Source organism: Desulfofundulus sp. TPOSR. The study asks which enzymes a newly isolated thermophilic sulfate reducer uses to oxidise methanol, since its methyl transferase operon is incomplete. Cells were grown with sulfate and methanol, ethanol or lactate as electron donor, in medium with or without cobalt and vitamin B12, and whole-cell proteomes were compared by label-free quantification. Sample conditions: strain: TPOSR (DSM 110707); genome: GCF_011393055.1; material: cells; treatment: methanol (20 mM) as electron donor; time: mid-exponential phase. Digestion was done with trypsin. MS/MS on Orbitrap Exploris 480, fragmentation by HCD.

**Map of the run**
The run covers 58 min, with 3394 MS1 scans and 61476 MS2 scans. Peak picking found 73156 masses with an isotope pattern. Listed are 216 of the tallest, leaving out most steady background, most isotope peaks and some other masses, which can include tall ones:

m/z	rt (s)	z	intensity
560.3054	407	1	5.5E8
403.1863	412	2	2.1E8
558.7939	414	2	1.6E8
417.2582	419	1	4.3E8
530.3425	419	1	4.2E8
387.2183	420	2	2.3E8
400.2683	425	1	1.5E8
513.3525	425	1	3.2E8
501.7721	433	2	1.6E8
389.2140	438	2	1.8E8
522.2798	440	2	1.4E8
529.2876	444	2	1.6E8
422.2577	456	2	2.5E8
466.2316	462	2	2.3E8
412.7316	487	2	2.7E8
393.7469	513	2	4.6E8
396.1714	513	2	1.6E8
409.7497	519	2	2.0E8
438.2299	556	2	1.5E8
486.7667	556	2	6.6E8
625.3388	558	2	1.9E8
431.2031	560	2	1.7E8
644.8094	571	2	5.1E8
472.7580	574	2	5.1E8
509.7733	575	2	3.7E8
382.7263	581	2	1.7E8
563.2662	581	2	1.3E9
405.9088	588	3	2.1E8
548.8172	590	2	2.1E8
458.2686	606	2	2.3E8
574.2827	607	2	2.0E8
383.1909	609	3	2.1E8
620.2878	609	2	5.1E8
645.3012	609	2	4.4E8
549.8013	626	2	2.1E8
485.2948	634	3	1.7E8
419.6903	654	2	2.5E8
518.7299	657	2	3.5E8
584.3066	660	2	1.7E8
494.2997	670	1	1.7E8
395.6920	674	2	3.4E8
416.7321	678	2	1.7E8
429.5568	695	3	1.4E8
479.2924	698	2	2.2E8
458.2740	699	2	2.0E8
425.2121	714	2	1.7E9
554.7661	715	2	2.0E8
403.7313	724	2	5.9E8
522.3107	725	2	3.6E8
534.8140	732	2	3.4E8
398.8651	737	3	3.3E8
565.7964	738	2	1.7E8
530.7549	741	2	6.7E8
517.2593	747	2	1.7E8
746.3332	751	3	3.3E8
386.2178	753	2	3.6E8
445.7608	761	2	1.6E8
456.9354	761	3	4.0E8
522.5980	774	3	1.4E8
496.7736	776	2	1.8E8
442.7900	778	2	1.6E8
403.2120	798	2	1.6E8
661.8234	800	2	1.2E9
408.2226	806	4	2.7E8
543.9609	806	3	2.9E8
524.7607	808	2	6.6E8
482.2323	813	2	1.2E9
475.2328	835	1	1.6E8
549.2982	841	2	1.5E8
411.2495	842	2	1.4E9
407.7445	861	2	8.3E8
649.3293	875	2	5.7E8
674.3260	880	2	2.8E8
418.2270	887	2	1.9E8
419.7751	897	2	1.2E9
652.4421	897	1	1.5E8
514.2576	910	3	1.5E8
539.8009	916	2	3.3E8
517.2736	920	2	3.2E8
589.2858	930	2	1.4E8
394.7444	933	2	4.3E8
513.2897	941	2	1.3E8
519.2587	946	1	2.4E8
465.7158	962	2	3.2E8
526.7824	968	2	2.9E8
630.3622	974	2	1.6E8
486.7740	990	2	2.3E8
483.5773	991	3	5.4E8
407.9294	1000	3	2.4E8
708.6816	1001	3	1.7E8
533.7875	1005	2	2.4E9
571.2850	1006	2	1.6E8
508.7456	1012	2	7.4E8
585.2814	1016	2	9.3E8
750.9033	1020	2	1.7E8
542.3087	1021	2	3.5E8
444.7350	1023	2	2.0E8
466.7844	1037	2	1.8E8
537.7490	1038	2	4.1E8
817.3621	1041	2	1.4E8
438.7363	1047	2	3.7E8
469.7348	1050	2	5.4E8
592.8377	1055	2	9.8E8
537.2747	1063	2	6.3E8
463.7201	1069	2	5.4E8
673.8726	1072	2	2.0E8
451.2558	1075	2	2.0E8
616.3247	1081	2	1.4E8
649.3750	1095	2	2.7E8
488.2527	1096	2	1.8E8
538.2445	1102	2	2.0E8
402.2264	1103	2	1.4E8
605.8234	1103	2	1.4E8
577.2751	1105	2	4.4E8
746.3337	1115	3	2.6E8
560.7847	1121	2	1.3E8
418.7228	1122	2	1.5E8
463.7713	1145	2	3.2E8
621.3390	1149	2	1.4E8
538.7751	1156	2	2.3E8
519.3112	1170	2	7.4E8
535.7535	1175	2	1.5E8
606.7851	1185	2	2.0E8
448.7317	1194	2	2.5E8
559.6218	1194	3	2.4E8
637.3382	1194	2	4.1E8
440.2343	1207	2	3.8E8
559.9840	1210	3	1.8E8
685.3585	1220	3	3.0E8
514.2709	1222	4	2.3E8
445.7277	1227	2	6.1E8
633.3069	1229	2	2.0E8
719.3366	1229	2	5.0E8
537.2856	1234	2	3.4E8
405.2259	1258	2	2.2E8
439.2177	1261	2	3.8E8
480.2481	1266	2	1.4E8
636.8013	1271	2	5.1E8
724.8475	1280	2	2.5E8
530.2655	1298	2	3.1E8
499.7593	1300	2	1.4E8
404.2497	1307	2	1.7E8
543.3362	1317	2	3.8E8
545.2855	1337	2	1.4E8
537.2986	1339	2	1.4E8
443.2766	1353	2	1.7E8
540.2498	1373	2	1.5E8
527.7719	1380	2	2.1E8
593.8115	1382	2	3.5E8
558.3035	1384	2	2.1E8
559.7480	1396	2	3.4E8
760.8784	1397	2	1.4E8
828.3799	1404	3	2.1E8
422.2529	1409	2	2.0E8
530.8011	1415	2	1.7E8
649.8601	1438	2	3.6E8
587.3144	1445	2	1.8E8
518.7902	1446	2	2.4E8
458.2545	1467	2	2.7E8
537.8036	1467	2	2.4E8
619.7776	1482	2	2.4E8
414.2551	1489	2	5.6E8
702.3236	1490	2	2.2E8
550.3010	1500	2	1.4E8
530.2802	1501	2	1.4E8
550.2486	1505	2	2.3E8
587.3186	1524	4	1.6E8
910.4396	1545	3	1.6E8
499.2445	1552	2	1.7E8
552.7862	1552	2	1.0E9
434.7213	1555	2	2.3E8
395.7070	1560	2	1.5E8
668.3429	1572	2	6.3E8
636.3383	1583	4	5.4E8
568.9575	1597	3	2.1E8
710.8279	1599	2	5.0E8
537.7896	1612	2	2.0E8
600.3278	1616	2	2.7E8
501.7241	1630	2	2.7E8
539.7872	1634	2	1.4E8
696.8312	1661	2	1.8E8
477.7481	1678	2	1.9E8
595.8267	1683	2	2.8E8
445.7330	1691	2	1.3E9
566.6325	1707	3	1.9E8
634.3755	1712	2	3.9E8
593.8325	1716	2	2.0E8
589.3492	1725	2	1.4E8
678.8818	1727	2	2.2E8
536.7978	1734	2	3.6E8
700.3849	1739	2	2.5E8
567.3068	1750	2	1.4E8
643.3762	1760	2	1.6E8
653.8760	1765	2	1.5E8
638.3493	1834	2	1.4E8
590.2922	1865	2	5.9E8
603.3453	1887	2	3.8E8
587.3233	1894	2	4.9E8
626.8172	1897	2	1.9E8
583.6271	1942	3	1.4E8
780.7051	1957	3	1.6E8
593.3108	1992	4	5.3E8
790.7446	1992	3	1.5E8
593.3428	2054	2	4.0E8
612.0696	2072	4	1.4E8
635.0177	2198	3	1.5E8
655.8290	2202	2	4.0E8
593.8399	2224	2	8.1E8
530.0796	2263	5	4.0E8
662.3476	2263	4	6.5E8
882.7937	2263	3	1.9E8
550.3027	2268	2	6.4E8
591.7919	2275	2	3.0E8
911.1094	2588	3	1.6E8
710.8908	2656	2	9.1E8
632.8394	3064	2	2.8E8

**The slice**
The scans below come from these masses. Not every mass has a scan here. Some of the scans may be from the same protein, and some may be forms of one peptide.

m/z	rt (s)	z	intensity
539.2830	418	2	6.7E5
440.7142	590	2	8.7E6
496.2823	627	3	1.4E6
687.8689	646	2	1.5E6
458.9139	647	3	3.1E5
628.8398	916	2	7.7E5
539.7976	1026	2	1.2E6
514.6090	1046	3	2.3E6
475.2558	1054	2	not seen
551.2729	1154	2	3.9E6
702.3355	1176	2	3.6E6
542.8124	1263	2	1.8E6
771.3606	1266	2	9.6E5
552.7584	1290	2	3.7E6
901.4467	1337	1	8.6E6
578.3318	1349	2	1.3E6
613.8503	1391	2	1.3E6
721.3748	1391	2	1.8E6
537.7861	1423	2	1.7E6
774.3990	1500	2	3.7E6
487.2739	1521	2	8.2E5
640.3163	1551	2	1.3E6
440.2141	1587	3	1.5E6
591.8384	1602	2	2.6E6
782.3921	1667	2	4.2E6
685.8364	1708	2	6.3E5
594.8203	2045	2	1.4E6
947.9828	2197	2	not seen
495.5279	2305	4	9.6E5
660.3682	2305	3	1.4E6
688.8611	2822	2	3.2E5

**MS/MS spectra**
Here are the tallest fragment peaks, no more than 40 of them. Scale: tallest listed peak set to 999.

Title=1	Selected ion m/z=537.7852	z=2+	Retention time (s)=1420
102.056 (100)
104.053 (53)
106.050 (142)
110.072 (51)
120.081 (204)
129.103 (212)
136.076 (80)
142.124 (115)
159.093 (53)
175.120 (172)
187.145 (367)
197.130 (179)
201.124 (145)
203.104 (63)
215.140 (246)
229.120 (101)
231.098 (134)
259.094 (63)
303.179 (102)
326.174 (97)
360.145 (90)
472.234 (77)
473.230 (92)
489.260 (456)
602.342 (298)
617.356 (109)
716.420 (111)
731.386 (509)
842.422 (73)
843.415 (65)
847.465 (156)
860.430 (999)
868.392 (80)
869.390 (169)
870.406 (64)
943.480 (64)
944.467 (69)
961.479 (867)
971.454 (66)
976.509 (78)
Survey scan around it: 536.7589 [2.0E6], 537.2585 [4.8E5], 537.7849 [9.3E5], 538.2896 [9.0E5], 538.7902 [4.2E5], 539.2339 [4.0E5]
Peak annotations: 175.120 y1 +R, 303.179 y2 +Q, 489.260 y3 +W, 602.342 y4 +I, 731.386 y5 +E, 860.430 y6 +E, 961.479 y7 +T, 215.140 b2 +IT, 473.230 b4 +EE, 472.234 y3-NH3, 842.422 y6-H2O, 843.415 y6-NH3, 943.480 y7-H2O, 197.130 b2-H2O, 326.174 b3-H2O, 187.145 a2, 203.104 internal-TE-CO, 231.098 internal-TE, 259.094 internal-EE, 360.145 internal-TEE, 102.056 immonium E, 159.093 immonium W
Ranking:
1. ITEEIWQR [99%]
Protein: Valine--tRNA ligase (valS, A0A1M6FKP0, Desulfofundulus thermosubterraneus)

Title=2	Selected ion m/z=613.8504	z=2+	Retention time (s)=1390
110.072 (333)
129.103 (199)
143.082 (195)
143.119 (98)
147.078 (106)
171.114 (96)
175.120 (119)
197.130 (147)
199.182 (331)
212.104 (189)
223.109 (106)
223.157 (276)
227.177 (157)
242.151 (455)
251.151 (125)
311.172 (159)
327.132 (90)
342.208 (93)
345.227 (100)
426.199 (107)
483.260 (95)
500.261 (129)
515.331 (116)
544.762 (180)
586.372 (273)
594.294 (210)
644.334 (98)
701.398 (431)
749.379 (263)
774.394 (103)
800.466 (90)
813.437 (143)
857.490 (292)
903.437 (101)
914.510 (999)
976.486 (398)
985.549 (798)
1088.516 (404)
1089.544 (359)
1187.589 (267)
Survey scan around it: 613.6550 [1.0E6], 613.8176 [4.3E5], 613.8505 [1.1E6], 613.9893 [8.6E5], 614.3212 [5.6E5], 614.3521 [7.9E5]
Peak annotations: 175.120 y1 +R, 345.227 y3 +GI, 515.331 y5 +GL, 586.372 y6 +A, 701.398 y7 +D, 800.466 y8 +V, 857.490 y9 +G, 914.510 y10 +G, 985.549 y11 +A, 143.082 b2 +AA, 242.151 b3 +V, 143.119 internal-AV-CO, 171.114 internal-AV
Ranking:
1. AAVAGGVDAGLGIR [99%]
Protein: Molybdopterin molybdenumtransferase (GFC01_00415, A0A6N7ILB3, Desulfofundulus thermobenzoicus)

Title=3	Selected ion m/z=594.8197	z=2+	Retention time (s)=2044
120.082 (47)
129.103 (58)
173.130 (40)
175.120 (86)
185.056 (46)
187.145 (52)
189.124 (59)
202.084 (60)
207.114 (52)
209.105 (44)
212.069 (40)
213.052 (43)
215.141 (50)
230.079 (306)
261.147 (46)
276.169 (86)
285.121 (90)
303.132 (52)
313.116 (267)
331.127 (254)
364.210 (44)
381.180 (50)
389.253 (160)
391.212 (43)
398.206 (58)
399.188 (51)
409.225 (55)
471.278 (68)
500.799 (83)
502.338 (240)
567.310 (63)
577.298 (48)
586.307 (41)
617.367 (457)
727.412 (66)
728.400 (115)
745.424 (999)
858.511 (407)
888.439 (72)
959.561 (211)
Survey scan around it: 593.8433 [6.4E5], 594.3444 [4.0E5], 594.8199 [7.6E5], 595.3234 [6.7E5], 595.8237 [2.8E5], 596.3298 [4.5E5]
Peak annotations: 175.120 y1 +R, 276.169 y2 +T, 389.253 y3 +L, 502.338 y4 +I, 617.367 y5 +D, 745.424 y6 +Q, 858.511 y7 +L, 959.561 y8 +T, 230.079 b2 +DN, 331.127 b3 +T, 727.412 y6-H2O, 728.400 y6-NH3, 364.210 y6-H2O++, 471.278 y8-H2O++, 212.069 b2-H2O, 213.052 b2-NH3, 313.116 b3-H2O, 202.084 a2, 303.132 a3, 586.307 prec-NH3++, 187.145 internal-TL-CO, 215.141 internal-TL
Ranking:
1. DNTLQDILTR [99%]
Protein: Valine--tRNA ligase (valS, A0A1M6FKP0, Desulfofundulus thermosubterraneus)

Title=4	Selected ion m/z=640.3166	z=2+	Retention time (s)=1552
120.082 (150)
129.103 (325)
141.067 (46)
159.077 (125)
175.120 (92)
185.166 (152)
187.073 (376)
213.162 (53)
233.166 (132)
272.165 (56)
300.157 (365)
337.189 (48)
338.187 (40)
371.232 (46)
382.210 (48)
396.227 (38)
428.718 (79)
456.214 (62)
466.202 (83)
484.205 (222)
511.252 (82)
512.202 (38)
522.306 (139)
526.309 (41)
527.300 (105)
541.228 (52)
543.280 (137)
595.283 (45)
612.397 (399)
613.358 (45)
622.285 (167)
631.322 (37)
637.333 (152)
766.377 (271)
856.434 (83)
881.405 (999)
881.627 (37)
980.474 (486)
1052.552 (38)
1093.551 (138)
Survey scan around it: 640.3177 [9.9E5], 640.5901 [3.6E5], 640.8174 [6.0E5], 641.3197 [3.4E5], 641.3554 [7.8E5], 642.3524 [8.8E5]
Peak annotations: 175.120 y1 +R, 338.187 y2 +Y, 522.306 y4 +AL, 637.333 y5 +D, 766.377 y6 +E, 881.405 y7 +D, 980.474 y8 +V, 1093.551 y9 +L, 187.073 b2 +GE, 300.157 b3 +L, 159.077 a2, 272.165 a3, 185.166 internal-LV-CO, 213.162 internal-LV
Ranking:
1. GELVDEDALYR [99%]
Protein: D-3-phosphoglycerate dehydrogenase (SAMN02745219_01654, A0A1M6G6Z9, Desulfofundulus thermosubterraneus)

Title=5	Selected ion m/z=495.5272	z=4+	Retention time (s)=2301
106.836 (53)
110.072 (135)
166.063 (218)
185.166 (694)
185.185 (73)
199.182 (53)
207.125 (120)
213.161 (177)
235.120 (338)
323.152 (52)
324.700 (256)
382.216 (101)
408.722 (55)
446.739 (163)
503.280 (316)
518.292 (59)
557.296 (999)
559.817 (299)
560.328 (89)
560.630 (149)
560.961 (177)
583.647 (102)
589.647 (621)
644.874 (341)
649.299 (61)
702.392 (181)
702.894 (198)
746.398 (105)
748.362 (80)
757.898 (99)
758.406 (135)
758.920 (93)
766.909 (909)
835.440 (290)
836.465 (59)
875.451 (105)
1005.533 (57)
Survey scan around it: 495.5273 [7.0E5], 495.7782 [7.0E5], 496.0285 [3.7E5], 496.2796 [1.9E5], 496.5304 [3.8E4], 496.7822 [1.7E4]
Peak annotations: 324.700 y5++, 382.216 y6++ +D, 446.739 y7++ +E, 503.280 y8++ +L, 559.817 y9++ +L, 644.874 y11++ +GI, 702.392 y12++ +D, 766.909 y13++ +E, 835.440 y14++ +H, 557.296 y14+++, 589.647 y15+++ +P, 213.161 b2 +VI, 748.362 b7, 518.292 y4-NH3, 746.398 y6-NH3, 875.451 y7-NH3, 757.898 y13-H2O++, 758.406 y13-NH3++, 185.166 a2, 207.125 internal-PH-CO, 235.120 internal-PH, 649.299 internal-PHEDGI, 110.072 immonium H, 702.894 y12++ M+1
Ranking:
1. VIPHEDGILLEDIFGRR [99%]
Protein: Predicted RNA-binding protein (SAMN02745219_00572, A0A1M6C2Q7, Desulfofundulus thermosubterraneus)

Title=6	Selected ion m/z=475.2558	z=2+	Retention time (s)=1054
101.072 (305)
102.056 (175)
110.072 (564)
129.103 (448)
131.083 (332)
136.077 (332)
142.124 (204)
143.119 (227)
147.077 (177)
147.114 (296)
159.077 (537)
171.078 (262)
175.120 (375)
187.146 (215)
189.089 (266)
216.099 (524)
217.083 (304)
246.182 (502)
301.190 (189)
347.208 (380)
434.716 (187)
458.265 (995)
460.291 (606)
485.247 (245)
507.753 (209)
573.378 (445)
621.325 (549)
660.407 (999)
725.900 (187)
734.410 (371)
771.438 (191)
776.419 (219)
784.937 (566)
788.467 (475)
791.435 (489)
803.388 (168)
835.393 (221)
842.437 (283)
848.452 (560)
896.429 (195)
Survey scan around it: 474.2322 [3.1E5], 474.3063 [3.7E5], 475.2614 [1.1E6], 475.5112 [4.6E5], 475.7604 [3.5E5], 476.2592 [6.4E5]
Peak annotations: 147.114 y1 +K, 246.182 y2 +V, 458.265 y4 +PD, 621.325 y5 +Y, 734.410 y6 +L, 791.435 y7 +G, 848.452 y8 +G, 159.077 b2 +TG, 216.099 b3 +G, 803.388 b8, 129.103 y1-H2O, 131.083 a2, 136.077 immonium Y
Ranking:
1. TGGLYPDVK [99%]
Protein: DRTGG domain-containing protein (SAMN02745219_01242, A0A1M6EMC6, Desulfofundulus thermosubterraneus)

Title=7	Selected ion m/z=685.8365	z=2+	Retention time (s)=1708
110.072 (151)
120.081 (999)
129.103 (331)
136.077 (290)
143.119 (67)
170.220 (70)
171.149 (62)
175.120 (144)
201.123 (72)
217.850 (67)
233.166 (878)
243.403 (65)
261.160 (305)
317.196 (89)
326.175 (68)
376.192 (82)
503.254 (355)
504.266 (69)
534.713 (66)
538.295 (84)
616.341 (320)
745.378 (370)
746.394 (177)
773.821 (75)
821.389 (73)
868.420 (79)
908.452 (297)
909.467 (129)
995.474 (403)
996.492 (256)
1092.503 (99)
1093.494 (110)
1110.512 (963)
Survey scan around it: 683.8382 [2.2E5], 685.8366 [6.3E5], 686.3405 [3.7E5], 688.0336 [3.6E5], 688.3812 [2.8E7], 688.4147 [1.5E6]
Peak annotations: 175.120 y1 +R, 317.196 y3 +AA, 503.254 y5 +GE, 616.341 y6 +L, 745.378 y7 +E, 908.452 y8 +Y, 995.474 y9 +S, 1110.512 y10 +D, 261.160 b2 +FL, 376.192 b3 +D, 868.420 b7, 1092.503 y10-H2O, 1093.494 y10-NH3, 233.166 a2, 120.081 immonium F, 136.077 immonium Y
Ranking:
1. FLDSYELGEAAR [99%]
Protein: Valine--tRNA ligase (valS, A0A1M6FKP0, Desulfofundulus thermosubterraneus)

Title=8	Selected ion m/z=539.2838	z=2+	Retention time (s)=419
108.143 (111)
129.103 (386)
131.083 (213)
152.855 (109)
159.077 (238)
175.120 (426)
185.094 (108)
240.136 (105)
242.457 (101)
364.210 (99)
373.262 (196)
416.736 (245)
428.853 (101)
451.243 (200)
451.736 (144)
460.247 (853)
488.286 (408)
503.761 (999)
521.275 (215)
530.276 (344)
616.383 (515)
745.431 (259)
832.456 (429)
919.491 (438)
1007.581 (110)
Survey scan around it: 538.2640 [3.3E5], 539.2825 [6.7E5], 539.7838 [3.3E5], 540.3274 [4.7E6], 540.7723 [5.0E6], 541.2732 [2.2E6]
Peak annotations: 175.120 y1 +R, 373.262 y3 +VV, 488.286 y4 +D, 616.383 y5 +K, 745.431 y6 +E, 832.456 y7 +S, 416.736 y7++, 919.491 y8 +S, 460.247 y8++, 503.761 y9++ +S, 159.077 b2 +AS, 364.210 y6-H2O++, 451.243 y8-H2O++, 451.736 y8-NH3++, 131.083 a2, 530.276 prec-H2O++
Ranking:
1. ASSSEKDVVR [99%]
Protein: Glutamate 5-kinase (proB, A0A1M6FHX1, Desulfofundulus thermosubterraneus)

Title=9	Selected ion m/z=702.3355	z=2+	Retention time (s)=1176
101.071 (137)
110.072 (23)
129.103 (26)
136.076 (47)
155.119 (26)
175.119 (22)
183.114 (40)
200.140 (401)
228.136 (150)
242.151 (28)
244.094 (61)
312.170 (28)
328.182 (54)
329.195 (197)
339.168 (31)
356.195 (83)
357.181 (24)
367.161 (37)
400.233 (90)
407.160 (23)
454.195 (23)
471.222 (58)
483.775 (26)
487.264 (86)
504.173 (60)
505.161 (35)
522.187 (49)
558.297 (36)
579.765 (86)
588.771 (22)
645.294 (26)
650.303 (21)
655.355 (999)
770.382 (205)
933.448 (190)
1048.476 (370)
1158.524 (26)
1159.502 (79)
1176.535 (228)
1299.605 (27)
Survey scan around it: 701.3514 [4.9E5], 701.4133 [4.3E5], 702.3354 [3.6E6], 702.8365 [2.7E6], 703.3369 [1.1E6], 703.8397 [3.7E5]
Peak annotations: 175.119 y1 +R, 329.195 y3 +PG, 400.233 y4 +A, 487.264 y5 +S, 558.297 y6 +A, 655.355 y7 +P, 328.182 y7++, 770.382 y8 +D, 933.448 y9 +Y, 1048.476 y10 +D, 1176.535 y11 +Q, 588.771 y11++, 228.136 b2 +NL, 356.195 b3 +Q, 471.222 b4 +D, 312.170 y3-NH3, 1158.524 y11-H2O, 1159.502 y11-NH3, 579.765 y11-H2O++, 339.168 b3-NH3, 454.195 b4-NH3, 200.140 a2, 242.151 internal-LQ, 244.094 internal-QD, 357.181 internal-LQD, 407.160 internal-QDY, 522.187 internal-QDYD, 101.071 immonium Q, 136.076 immonium Y
Ranking:
1. NLQDYDPASAPGR [99%]
Protein: Valine--tRNA ligase (valS, A0A1M6FKP0, Desulfofundulus thermosubterraneus)

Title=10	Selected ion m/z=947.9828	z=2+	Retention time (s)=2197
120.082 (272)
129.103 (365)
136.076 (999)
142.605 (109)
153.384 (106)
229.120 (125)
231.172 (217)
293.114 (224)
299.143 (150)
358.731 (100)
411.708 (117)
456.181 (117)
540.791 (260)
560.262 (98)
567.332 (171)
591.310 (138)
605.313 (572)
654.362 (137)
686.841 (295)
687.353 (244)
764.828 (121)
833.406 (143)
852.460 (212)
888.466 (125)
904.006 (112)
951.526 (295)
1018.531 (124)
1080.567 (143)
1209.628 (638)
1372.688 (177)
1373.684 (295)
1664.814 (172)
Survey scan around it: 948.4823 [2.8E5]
Peak annotations: 231.172 y2 +VL, 567.332 b5, 654.362 b6 +S, 852.460 b8 +PT, 951.526 b9 +V, 1080.567 b10 +E, 540.791 b10++, 1209.628 b11 +E, 605.313 b11++, 1372.688 b12 +Y, 686.841 b12++, 1664.814 b14 +YE, 229.120 internal-VE, 293.114 internal-EY, 456.181 internal-EYY, 136.076 immonium Y, 1373.684 b12 M+1
Ranking:
1. RPEIASPTVEEYYEVL [99%]
Protein: DRTGG domain-containing protein (SAMN02745219_01242, A0A1M6EMC6, Desulfofundulus thermosubterraneus)

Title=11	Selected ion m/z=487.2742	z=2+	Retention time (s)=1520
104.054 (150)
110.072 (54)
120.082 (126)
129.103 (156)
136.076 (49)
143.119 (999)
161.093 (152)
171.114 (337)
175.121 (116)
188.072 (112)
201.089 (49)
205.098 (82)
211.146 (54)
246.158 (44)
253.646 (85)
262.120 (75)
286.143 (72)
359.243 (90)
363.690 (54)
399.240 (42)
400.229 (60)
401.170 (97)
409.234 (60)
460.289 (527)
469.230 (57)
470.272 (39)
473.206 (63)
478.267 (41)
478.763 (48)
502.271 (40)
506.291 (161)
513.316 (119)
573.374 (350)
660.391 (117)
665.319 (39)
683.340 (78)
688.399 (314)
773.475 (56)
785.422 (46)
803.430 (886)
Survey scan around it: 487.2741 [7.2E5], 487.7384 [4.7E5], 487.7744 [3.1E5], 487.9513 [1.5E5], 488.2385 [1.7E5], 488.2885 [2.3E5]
Peak annotations: 175.121 y1 +R, 246.158 y2 +A, 359.243 y3 +L, 460.289 y4 +T, 573.374 y5 +I, 688.399 y6 +D, 803.430 y7 +D, 171.114 b2 +GL, 286.143 b3 +D, 401.170 b4 +D, 785.422 y7-H2O, 143.119 a2, 478.267 prec-H2O++, 478.763 prec-NH3++
Ranking:
1. GLDDITLAR [99%]
Protein: DRTGG domain-containing protein (SAMN02745219_01242, A0A1M6EMC6, Desulfofundulus thermosubterraneus)

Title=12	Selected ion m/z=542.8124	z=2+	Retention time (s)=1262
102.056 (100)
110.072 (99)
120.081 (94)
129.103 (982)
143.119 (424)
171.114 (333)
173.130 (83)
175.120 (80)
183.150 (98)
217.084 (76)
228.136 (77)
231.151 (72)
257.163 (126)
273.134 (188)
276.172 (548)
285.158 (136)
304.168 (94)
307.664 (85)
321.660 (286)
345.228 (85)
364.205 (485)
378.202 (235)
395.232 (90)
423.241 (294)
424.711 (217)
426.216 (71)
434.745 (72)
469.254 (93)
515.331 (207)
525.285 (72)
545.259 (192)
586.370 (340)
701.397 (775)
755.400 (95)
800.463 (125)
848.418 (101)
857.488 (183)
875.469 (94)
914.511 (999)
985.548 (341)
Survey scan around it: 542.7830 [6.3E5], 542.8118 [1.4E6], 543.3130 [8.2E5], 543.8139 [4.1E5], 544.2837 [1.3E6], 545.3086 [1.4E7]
Against scan 2, the neutral mass is about 142.08 Da lighter. Recurring here: that scan's y3, y5, y6, y7, y8, y9, y10 and y11.
Peak annotations: 175.120 y1 +R, 345.228 y3 +GI, 515.331 y5 +GL, 586.370 y6 +A, 701.397 y7 +D, 800.463 y8 +V, 857.488 y9 +G, 914.511 y10 +G, 985.548 y11 +A, 171.114 b2 +VA, 228.136 b3 +G, 285.158 b4 +G, 143.119 a2, 257.163 a4
Ranking:
1. VAGGVDAGLGIR [99%]
Protein: Molybdopterin molybdenumtransferase (GFC01_00415, A0A6N7ILB3, Desulfofundulus thermobenzoicus)

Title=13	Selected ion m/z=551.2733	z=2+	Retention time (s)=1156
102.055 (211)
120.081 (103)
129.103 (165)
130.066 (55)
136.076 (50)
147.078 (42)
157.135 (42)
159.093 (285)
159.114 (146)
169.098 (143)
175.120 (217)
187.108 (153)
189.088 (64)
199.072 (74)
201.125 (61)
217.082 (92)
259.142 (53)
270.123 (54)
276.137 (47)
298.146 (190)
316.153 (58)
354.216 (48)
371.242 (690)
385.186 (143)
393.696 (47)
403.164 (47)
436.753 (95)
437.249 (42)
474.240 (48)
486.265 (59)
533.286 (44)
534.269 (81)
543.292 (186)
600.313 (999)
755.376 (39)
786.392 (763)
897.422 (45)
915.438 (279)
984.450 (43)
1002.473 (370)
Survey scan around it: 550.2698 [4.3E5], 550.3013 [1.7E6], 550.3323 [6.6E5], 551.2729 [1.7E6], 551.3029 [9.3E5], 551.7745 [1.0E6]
Peak annotations: 175.120 y1 +R, 371.242 y3 +PV, 486.265 y4 +D, 543.292 y5 +G, 600.313 y6 +G, 786.392 y7 +W, 393.696 y7++, 915.438 y8 +E, 1002.473 y9 +S, 187.108 b2 +VS, 316.153 b3 +E, 354.216 y3-NH3, 385.186 y7-NH3++, 897.422 y8-H2O, 984.450 y9-H2O, 169.098 b2-H2O, 159.114 a2, 189.088 internal-SE-CO, 199.072 internal-SE-H2O, 217.082 internal-SE, 403.164 internal-SEW, 102.055 immonium E, 159.093 immonium W
Ranking:
1. VSEWGGDPVR [99%]
Protein: Molybdopterin molybdenumtransferase (GFC01_00415, A0A6N7ILB3, Desulfofundulus thermobenzoicus)

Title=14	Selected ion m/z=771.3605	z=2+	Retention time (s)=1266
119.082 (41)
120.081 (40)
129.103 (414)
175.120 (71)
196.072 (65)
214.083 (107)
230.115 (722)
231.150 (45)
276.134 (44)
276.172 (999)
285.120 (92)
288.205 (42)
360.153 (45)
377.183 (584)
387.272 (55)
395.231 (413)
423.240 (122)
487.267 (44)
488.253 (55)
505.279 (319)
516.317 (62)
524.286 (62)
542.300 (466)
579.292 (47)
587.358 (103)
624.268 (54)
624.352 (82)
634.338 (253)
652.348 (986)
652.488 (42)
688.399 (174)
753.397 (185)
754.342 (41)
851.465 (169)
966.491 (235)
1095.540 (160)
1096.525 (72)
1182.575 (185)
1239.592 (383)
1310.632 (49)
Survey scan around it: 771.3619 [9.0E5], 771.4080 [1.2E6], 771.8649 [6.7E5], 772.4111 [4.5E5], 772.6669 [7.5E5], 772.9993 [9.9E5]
Peak annotations: 175.120 y1 +R, 288.205 y2 +I, 387.272 y3 +V, 516.317 y4 +E, 587.358 y5 +A, 688.399 y6 +T, 851.465 y7 +Y, 966.491 y8 +D, 1095.540 y9 +E, 1182.575 y10 +S, 1239.592 y11 +G, 1310.632 y12 +A, 360.153 b5, 214.083 b3-H2O, 285.120 b4-H2O
Ranking:
1. GSSAGSEDYTAEVIR [99%]
Protein: Molybdopterin molybdenumtransferase (GFC01_00415, A0A6N7ILB3, Desulfofundulus thermobenzoicus)

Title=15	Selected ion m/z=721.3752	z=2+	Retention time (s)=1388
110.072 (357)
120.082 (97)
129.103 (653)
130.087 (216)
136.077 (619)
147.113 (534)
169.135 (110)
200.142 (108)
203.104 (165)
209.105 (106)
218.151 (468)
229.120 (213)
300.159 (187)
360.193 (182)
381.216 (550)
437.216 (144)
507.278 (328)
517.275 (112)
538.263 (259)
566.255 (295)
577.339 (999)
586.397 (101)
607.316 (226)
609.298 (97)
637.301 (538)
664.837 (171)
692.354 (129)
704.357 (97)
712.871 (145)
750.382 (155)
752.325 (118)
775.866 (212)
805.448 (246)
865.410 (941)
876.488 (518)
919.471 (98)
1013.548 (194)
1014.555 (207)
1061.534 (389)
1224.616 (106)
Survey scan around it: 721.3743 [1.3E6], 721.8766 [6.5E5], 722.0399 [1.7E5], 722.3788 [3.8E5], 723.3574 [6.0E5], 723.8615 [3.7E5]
Peak annotations: 147.113 y1 +K, 218.151 y2 +A, 381.216 y3 +Y, 577.339 y5 +PV, 805.448 y7 +LD, 876.488 y8 +A, 1013.548 y9 +H, 507.278 y9++, 607.316 y11++ +AE, 664.837 y12++ +D, 229.120 b2 +ID, 300.159 b3 +A, 566.255 b5 +EH, 637.301 b6 +A, 750.382 b7 +L, 865.410 b8 +D, 1061.534 b10 +PV, 129.103 y1-H2O, 130.087 y1-NH3, 200.142 y2-H2O, 538.263 a5, 712.871 prec-NH3++, 209.105 internal-HA, 360.193 internal-PVY, 437.216 internal-HALD, 110.072 immonium H, 136.077 immonium Y, 1014.555 y9 M+1
Ranking:
1. IDAEHALDPVYAK [99%]
Protein: Protein RecA (recA, A0A1M6B8S5, Desulfofundulus thermosubterraneus)

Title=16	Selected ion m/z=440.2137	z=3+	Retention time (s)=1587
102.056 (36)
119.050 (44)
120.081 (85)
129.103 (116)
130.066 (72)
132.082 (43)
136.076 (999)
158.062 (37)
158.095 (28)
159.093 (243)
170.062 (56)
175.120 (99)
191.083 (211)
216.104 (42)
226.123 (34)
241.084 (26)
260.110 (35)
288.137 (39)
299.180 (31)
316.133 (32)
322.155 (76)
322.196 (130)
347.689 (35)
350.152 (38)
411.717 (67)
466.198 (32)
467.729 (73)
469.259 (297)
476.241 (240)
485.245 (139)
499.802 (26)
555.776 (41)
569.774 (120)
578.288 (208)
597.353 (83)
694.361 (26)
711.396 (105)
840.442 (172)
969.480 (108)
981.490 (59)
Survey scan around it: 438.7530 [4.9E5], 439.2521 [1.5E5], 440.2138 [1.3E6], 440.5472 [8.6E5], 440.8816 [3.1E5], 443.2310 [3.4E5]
Peak annotations: 175.120 y1 +R, 469.259 y3 +FF, 597.353 y4 +K, 299.180 y4++, 711.396 y5 +N, 840.442 y6 +E, 969.480 y7 +E, 485.245 y7++, 578.288 y8++ +W, 350.152 b2 +YW, 158.095 y1-NH3, 347.689 y5-NH3++, 411.717 y6-H2O++, 476.241 y7-H2O++, 569.774 y8-NH3++, 322.155 a2, 288.137 internal-WE-CO, 316.133 internal-WE, 102.056 immonium E, 120.081 immonium F, 136.076 immonium Y, 159.093 immonium W
Ranking:
1. YWEENKFFR [99%]
Protein: Valine--tRNA ligase (valS, A0A1M6FKP0, Desulfofundulus thermosubterraneus)

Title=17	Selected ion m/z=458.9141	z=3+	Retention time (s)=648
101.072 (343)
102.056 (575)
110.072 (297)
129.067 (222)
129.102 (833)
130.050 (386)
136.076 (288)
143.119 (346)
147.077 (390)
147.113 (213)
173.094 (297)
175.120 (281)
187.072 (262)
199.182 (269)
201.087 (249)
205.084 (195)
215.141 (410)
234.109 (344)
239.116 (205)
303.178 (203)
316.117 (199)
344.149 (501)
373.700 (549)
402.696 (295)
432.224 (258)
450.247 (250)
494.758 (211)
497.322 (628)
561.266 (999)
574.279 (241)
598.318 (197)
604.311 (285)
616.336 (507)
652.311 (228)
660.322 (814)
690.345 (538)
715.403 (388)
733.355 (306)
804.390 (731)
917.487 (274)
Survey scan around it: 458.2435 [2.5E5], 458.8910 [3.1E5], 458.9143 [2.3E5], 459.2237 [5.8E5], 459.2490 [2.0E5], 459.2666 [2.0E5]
Peak annotations: 147.113 y1 +K, 604.311 y5, 733.355 y6 +E, 804.390 y7 +A, 402.696 y7++, 917.487 y8 +L, 494.758 y9++ +A, 129.067 b2 +AG, 129.102 y1-H2O, 101.072 a2, 102.056 immonium E
Ranking:
1. AGEKALAEEGDRK as its M+1 isotope [90%]
Protein: Small, acid-soluble spore protein, alpha/beta type (SAMN02745219_00134, A0A1M6AFW3, Desulfofundulus thermosubterraneus)

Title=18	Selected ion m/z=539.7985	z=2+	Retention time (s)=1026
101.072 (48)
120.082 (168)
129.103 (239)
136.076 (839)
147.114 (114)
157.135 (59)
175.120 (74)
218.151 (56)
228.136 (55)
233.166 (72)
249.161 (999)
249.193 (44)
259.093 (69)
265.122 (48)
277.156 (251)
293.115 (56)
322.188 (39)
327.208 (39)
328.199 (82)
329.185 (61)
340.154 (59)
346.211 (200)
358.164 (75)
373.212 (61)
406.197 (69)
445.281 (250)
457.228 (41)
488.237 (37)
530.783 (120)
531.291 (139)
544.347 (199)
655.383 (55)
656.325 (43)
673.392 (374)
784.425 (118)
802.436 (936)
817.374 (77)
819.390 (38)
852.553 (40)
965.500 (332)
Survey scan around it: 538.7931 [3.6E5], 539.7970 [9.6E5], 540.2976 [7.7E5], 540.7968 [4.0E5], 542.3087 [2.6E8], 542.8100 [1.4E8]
Peak annotations: 147.114 y1 +K, 218.151 y2 +A, 346.211 y3 +Q, 445.281 y4 +V, 544.347 y5 +V, 673.392 y6 +E, 802.436 y7 +E, 965.500 y8 +Y, 277.156 b2 +LY, 406.197 b3 +E, 129.103 y1-H2O, 329.185 y3-NH3, 655.383 y6-H2O, 328.199 y6-H2O++, 784.425 y7-H2O, 249.161 a2, 530.783 prec-H2O++, 531.291 prec-NH3++, 228.136 internal-VQ, 259.093 internal-EE, 265.122 internal-YE-CO, 293.115 internal-YE, 340.154 internal-EEV-H2O, 358.164 internal-EEV, 101.072 immonium Q, 136.076 immonium Y
Ranking:
1. LYEEVVQAK [99%]
Protein: histidine kinase (SAMN02745219_01165, A0A1M6EAU4, Desulfofundulus thermosubterraneus)

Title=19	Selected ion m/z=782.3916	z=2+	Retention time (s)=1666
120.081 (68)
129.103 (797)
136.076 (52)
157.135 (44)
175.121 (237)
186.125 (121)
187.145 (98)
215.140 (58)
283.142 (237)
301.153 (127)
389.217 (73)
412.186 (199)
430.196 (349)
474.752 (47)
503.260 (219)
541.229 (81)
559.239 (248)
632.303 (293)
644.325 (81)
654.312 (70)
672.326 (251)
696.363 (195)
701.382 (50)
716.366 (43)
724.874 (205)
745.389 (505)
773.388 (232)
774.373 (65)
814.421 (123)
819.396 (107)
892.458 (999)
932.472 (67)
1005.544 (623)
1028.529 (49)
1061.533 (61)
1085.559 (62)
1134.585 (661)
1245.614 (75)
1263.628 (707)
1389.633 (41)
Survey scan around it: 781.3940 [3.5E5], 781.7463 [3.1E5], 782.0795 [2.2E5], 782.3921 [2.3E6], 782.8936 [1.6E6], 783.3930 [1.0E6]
Peak annotations: 175.121 y1 +R, 389.217 y3 +VD, 503.260 y4 +N, 632.303 y5 +E, 745.389 y6 +L, 892.458 y7 +F, 1005.544 y8 +L, 1134.585 y9 +E, 1263.628 y10 +E, 696.363 y11++ +K, 724.874 y12++ +G, 301.153 b3 +DGK, 430.196 b4 +E, 559.239 b5 +E, 672.326 b6 +L, 819.396 b7 +F, 932.472 b8 +L, 1061.533 b9 +E, 1245.614 y10-H2O, 716.366 y12-NH3++, 283.142 b3-H2O, 412.186 b4-H2O, 541.229 b5-H2O, 654.312 b6-H2O, 644.325 a6, 773.388 prec-H2O++, 186.125 internal-GK, 120.081 immonium F
Ranking:
1. DGKEELFLENVDR [99%]
Protein: Predicted RNA-binding protein (SAMN02745219_00572, A0A1M6C2Q7, Desulfofundulus thermosubterraneus)

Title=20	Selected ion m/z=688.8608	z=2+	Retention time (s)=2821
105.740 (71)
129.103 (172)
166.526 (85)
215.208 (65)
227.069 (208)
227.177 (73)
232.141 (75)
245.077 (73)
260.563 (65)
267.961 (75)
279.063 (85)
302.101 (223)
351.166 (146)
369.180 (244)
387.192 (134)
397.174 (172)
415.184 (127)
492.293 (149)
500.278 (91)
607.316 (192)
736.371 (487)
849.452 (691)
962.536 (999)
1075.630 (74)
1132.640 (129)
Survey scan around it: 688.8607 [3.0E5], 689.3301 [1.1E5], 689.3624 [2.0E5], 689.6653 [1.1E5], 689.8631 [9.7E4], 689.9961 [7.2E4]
Peak annotations: 232.141 y2 +GR, 492.293 y4 +IF, 607.316 y5 +D, 736.371 y6 +E, 849.452 y7 +L, 962.536 y8 +L, 1075.630 y9 +I, 1132.640 y10 +G, 245.077 b2 +ED, 302.101 b3 +G, 415.184 b4 +I, 227.069 b2-H2O, 397.174 b4-H2O, 387.192 a4, 227.177 internal-IL
Ranking:
1. EDGILLEDIFGR [99%]
Protein: Predicted RNA-binding protein (SAMN02745219_00572, A0A1M6C2Q7, Desulfofundulus thermosubterraneus)

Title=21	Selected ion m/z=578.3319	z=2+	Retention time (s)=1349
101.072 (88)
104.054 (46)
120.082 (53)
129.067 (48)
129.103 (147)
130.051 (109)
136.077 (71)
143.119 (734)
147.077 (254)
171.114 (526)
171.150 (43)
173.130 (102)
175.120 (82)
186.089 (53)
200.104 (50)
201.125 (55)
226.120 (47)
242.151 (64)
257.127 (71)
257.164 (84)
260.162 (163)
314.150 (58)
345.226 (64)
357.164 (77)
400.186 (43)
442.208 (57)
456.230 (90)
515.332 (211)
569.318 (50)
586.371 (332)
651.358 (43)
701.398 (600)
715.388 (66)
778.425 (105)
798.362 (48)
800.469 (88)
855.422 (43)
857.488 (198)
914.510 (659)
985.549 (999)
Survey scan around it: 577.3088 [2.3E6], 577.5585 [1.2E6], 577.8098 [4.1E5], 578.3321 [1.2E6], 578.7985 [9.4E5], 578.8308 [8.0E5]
Relative to scan 2, this peptide measures about 71.04 Da lighter. Recurring here: scan 2's y3, y5, y6, y7, y8, y9, y10 and y11. Shifted by that mass: scan 2's b3 to 171.114 (b2 here).
Peak annotations: 175.120 y1 +R, 345.226 y3 +GI, 515.332 y5 +GL, 586.371 y6 +A, 701.398 y7 +D, 800.469 y8 +V, 857.488 y9 +G, 914.510 y10 +G, 985.549 y11 +A, 171.114 b2 +AV, 242.151 b3 +A, 143.119 a2, 101.072 internal-AG-CO, 129.067 internal-AG, 186.089 internal-AGG
Ranking:
1. AVAGGVDAGLGIR [99%]
Protein: Molybdopterin molybdenumtransferase (GFC01_00415, A0A6N7ILB3, Desulfofundulus thermobenzoicus)

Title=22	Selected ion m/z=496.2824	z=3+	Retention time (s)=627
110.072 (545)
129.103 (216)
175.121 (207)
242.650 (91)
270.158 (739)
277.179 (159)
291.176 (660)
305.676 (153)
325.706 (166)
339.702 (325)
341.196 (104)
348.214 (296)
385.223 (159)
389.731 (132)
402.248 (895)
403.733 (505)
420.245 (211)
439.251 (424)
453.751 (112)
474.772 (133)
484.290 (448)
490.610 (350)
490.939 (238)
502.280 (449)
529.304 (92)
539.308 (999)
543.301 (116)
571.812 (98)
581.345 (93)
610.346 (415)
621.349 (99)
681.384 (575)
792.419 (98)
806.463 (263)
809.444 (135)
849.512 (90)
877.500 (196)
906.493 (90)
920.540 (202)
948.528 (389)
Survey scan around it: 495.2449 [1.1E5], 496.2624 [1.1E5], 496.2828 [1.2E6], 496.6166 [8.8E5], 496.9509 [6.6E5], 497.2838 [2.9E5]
Peak annotations: 175.121 y1 +R, 402.248 y4 +GVA, 539.308 y5 +H, 270.158 y5++, 610.346 y6 +A, 305.676 y6++, 681.384 y7 +A, 341.196 y7++, 809.444 y8 +Q, 906.493 y9 +P, 453.751 y9++, 502.280 y10++ +P, 420.245 y12+++ +RV, 385.223 b3 +LDR, 484.290 b4 +V, 242.650 b4++, 581.345 b5 +P, 291.176 b5++, 339.702 b6++ +P, 806.463 b7 +Q, 403.733 b7++, 877.500 b8 +A, 439.251 b8++, 948.528 b9 +A, 474.772 b9++, 543.301 b10++ +H, 571.812 b11++ +G, 621.349 b12++ +V, 792.419 y8-NH3, 920.540 a9, 490.610 prec-NH3+++, 110.072 immonium H
Ranking:
1. LDRVPPQAAHGVAR [99%]
Protein: Valine--tRNA ligase (valS, A0A1M6FKP0, Desulfofundulus thermosubterraneus)

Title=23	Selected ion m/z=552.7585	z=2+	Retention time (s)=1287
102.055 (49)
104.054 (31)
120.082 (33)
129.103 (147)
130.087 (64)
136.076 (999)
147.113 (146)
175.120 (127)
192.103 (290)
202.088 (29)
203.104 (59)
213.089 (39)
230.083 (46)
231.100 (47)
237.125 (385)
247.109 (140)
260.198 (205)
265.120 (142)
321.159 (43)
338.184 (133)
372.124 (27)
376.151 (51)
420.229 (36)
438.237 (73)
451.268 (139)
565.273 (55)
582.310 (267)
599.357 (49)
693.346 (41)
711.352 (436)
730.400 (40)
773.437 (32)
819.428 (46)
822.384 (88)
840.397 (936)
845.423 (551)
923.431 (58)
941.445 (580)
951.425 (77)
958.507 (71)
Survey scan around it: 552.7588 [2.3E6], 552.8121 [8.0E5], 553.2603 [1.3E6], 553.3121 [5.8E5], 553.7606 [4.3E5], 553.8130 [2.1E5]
Peak annotations: 175.120 y1 +R, 338.184 y2 +Y, 451.268 y3 +L, 582.310 y4 +M, 711.352 y5 +E, 840.397 y6 +E, 941.445 y7 +T, 265.120 b2 +YT, 321.159 y2-NH3, 693.346 y5-H2O, 822.384 y6-H2O, 923.431 y7-H2O, 247.109 b2-H2O, 376.151 b3-H2O, 237.125 a2, 203.104 internal-TE-CO, 213.089 internal-TE-H2O, 231.100 internal-TE, 102.055 immonium E, 104.054 immonium M, 136.076 immonium Y
Ranking:
1. YTEEMLYR [99%]
Protein: DNA binding domain-containing protein, excisionase family (SAMN02745219_01704, A0A1M6GEJ8, Desulfofundulus thermosubterraneus)

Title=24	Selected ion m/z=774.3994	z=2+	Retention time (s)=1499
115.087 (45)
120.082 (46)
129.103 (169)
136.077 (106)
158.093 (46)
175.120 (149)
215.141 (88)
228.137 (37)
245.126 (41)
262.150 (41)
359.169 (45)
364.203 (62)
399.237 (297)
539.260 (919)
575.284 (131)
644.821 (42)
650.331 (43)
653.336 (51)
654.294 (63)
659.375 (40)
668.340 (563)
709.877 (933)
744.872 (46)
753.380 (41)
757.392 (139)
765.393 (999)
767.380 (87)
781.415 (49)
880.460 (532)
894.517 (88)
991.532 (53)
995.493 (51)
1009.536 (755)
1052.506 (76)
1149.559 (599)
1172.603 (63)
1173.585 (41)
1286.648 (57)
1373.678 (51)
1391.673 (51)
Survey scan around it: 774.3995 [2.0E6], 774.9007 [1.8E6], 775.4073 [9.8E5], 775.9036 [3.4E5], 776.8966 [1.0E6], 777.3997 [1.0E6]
Peak annotations: 175.120 y1 +R, 262.150 y2 +S, 539.260 y4 +YN, 654.294 y5 +D, 767.380 y6 +I, 880.460 y7 +I, 995.493 y8 +D, 1052.506 y9 +G, 1149.559 y10 +P, 575.284 y10++, 653.336 y11++ +R, 709.877 y12++ +L, 399.237 b3 +ELR, 668.340 b6 +PGD, 894.517 b8 +II, 1009.536 b9 +D, 1172.603 b10 +Y, 1286.648 b11 +N, 1373.678 b12 +S, 158.093 y1-NH3, 245.126 y2-NH3, 359.169 y3-NH3, 644.821 y11-NH3++, 650.331 b6-H2O, 991.532 b9-H2O, 215.141 a2, 765.393 prec-H2O++, 136.077 immonium Y
Ranking:
1. ELRPGDIIDYNSR [99%]
Protein: Molybdopterin molybdenumtransferase (GFC01_00415, A0A6N7ILB3, Desulfofundulus thermobenzoicus)

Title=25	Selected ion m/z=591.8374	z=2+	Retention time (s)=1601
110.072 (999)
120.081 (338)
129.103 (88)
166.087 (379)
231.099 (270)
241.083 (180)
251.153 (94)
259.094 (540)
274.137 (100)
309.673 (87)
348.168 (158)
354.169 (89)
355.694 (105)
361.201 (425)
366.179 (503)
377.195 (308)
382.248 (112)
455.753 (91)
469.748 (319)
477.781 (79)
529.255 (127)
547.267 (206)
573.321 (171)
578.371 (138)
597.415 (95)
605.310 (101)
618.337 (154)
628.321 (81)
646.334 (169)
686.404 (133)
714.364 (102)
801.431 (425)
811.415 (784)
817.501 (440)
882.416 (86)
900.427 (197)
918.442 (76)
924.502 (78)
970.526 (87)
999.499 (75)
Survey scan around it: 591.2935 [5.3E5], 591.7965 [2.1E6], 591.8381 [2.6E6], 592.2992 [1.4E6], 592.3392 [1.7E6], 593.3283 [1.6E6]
Peak annotations: 382.248 y3 +HLL, 578.371 y5 +PV, 817.501 y8 +PAA, 477.781 y9++ +H, 366.179 b3 +DIH, 605.310 b6 +PAA, 801.431 b8 +PV, 469.748 b9++ +H, 348.168 b3-H2O, 377.195 internal-HPAA, 573.321 internal-PAAPVH, 110.072 immonium H
Ranking:
1. DIHPAAPVHLL [99%]
Protein: Histidine triad (HIT) family protein (SAMN02745219_00078, A0A1M6AAM8, Desulfofundulus thermosubterraneus)

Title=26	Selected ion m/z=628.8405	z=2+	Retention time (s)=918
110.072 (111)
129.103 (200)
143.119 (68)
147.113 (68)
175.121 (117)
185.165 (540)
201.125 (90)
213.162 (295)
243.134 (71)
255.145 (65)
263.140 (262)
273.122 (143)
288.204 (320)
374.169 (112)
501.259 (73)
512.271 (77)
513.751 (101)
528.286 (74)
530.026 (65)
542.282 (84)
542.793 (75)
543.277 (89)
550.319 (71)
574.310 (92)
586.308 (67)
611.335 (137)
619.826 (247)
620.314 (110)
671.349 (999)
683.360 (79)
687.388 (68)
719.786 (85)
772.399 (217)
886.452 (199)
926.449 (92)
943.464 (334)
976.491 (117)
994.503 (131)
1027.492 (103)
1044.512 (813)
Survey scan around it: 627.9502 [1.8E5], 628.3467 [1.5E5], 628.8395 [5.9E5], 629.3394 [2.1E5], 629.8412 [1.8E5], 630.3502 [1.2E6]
Peak annotations: 175.121 y1 +R, 288.204 y2 +L, 671.349 y6, 772.399 y7 +T, 886.452 y8 +N, 943.464 y9 +G, 1044.512 y10 +T, 213.162 b2 +LV, 926.449 y9-NH3, 1027.492 y10-NH3, 513.751 y10-H2O++, 185.165 a2, 619.826 prec-H2O++, 620.314 prec-NH3++, 201.125 internal-VT, 273.122 internal-TGN, 374.169 internal-TGNT
Ranking:
1. LVTGNTPGNDLR [99%]
Protein: Valine--tRNA ligase (valS, A0A1M6FKP0, Desulfofundulus thermosubterraneus)

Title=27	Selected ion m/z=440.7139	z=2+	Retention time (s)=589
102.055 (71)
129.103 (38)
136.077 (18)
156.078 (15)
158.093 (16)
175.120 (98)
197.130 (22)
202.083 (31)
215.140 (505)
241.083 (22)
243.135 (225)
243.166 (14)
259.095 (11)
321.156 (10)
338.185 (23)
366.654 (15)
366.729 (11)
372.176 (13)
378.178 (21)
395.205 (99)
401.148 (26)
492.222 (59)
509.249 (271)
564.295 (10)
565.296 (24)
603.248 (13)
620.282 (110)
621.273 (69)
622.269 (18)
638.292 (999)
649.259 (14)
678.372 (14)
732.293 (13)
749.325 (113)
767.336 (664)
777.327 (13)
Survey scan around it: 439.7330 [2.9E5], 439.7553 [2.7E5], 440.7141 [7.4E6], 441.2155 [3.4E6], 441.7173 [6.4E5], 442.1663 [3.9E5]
Peak annotations: 175.120 y1 +R, 338.185 y2 +Y, 395.205 y3 +G, 509.249 y4 +N, 638.292 y5 +E, 767.336 y6 +E, 243.135 b2 +LE, 372.176 b3 +E, 158.093 y1-NH3, 321.156 y2-NH3, 378.178 y3-NH3, 492.222 y4-NH3, 620.282 y5-H2O, 749.325 y6-H2O, 215.140 a2, 241.083 internal-EE-H2O, 259.095 internal-EE, 102.055 immonium E, 136.077 immonium Y
Ranking:
1. LEENGYR [99%]
Protein: DRTGG domain-containing protein (SAMN02745219_01242, A0A1M6EMC6, Desulfofundulus thermosubterraneus)

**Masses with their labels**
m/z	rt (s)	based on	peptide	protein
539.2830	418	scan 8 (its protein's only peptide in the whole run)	ASSSEKDVVR	proB (rests on one peptide)
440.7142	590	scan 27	LEENGYR	DRTGG domain-containing protein (A0A1M6EMC6)
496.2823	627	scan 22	LDRVPPQAAHGVAR	valS
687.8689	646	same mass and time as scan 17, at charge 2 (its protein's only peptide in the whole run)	AGEKALAEEGDRK as its M+1 isotope	Small, acid-soluble spore protein, alpha/beta type (A0A1M6AFW3) (rests on one peptide)
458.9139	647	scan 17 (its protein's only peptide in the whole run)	AGEKALAEEGDRK as its M+1 isotope	Small, acid-soluble spore protein, alpha/beta type (A0A1M6AFW3) (rests on one peptide)
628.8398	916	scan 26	LVTGNTPGNDLR	valS
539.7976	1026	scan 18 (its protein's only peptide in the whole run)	LYEEVVQAK	histidine kinase (A0A1M6EAU4) (rests on one peptide)
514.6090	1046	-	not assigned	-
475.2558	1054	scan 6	TGGLYPDVK	DRTGG domain-containing protein (A0A1M6EMC6)
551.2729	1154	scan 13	VSEWGGDPVR	Molybdopterin molybdenumtransferase (A0A6N7ILB3)
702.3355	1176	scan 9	NLQDYDPASAPGR	valS
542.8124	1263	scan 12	VAGGVDAGLGIR	Molybdopterin molybdenumtransferase (A0A6N7ILB3)
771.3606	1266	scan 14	GSSAGSEDYTAEVIR	Molybdopterin molybdenumtransferase (A0A6N7ILB3)
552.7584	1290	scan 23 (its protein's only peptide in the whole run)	YTEEMLYR	DNA binding domain-containing protein, excisionase family (A0A1M6GEJ8) (rests on one peptide)
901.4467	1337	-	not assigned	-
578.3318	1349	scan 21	AVAGGVDAGLGIR	Molybdopterin molybdenumtransferase (A0A6N7ILB3)
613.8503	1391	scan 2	AAVAGGVDAGLGIR	Molybdopterin molybdenumtransferase (A0A6N7ILB3)
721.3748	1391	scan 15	IDAEHALDPVYAK	recA
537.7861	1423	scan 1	ITEEIWQR	valS
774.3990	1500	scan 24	ELRPGDIIDYNSR	Molybdopterin molybdenumtransferase (A0A6N7ILB3)
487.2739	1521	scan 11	GLDDITLAR	DRTGG domain-containing protein (A0A1M6EMC6)
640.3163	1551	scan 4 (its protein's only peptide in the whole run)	GELVDEDALYR	D-3-phosphoglycerate dehydrogenase (A0A1M6G6Z9) (rests on one peptide)
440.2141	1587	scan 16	YWEENKFFR	valS
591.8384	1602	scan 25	DIHPAAPVHLL	Histidine triad (HIT) family protein (A0A1M6AAM8)
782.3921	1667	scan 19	DGKEELFLENVDR	Predicted RNA-binding protein (A0A1M6C2Q7)
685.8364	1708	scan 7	FLDSYELGEAAR	valS
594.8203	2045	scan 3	DNTLQDILTR	valS
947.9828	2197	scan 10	RPEIASPTVEEYYEVL	DRTGG domain-containing protein (A0A1M6EMC6)
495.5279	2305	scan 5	VIPHEDGILLEDIFGRR	Predicted RNA-binding protein (A0A1M6C2Q7)
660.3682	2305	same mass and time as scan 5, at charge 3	VIPHEDGILLEDIFGRR	Predicted RNA-binding protein (A0A1M6C2Q7)
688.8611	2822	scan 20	EDGILLEDIFGR	Predicted RNA-binding protein (A0A1M6C2Q7)

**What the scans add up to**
- Scans 1, 3, 7, 9, 16, 22 and 26: 7 peptides of Valine--tRNA ligase (valS, A0A1M6FKP0, Desulfofundulus thermosubterraneus). These scans cover residues 22-30, 59-68, 552-563, 589-601, 625-636, 692-699 and 789-802 of its 881 residues.
- Scans 2, 12, 13, 14, 21 and 24: 6 peptides of Molybdopterin molybdenumtransferase (GFC01_00415, A0A6N7ILB3, Desulfofundulus thermobenzoicus). These scans cover residues 200-212, 218-227, 257-271 and 567-580 of its 647 residues.
- Scans 5, 19 and 20: 3 peptides of Predicted RNA-binding protein (SAMN02745219_00572, A0A1M6C2Q7, Desulfofundulus thermosubterraneus). These scans cover residues 11-40 of its 63 residues.
- Scans 6, 10, 11 and 27: 4 peptides of DRTGG domain-containing protein (SAMN02745219_01242, A0A1M6EMC6, Desulfofundulus thermosubterraneus). These scans cover residues 119-127, 186-192, 200-215 and 279-287 of its 349 residues.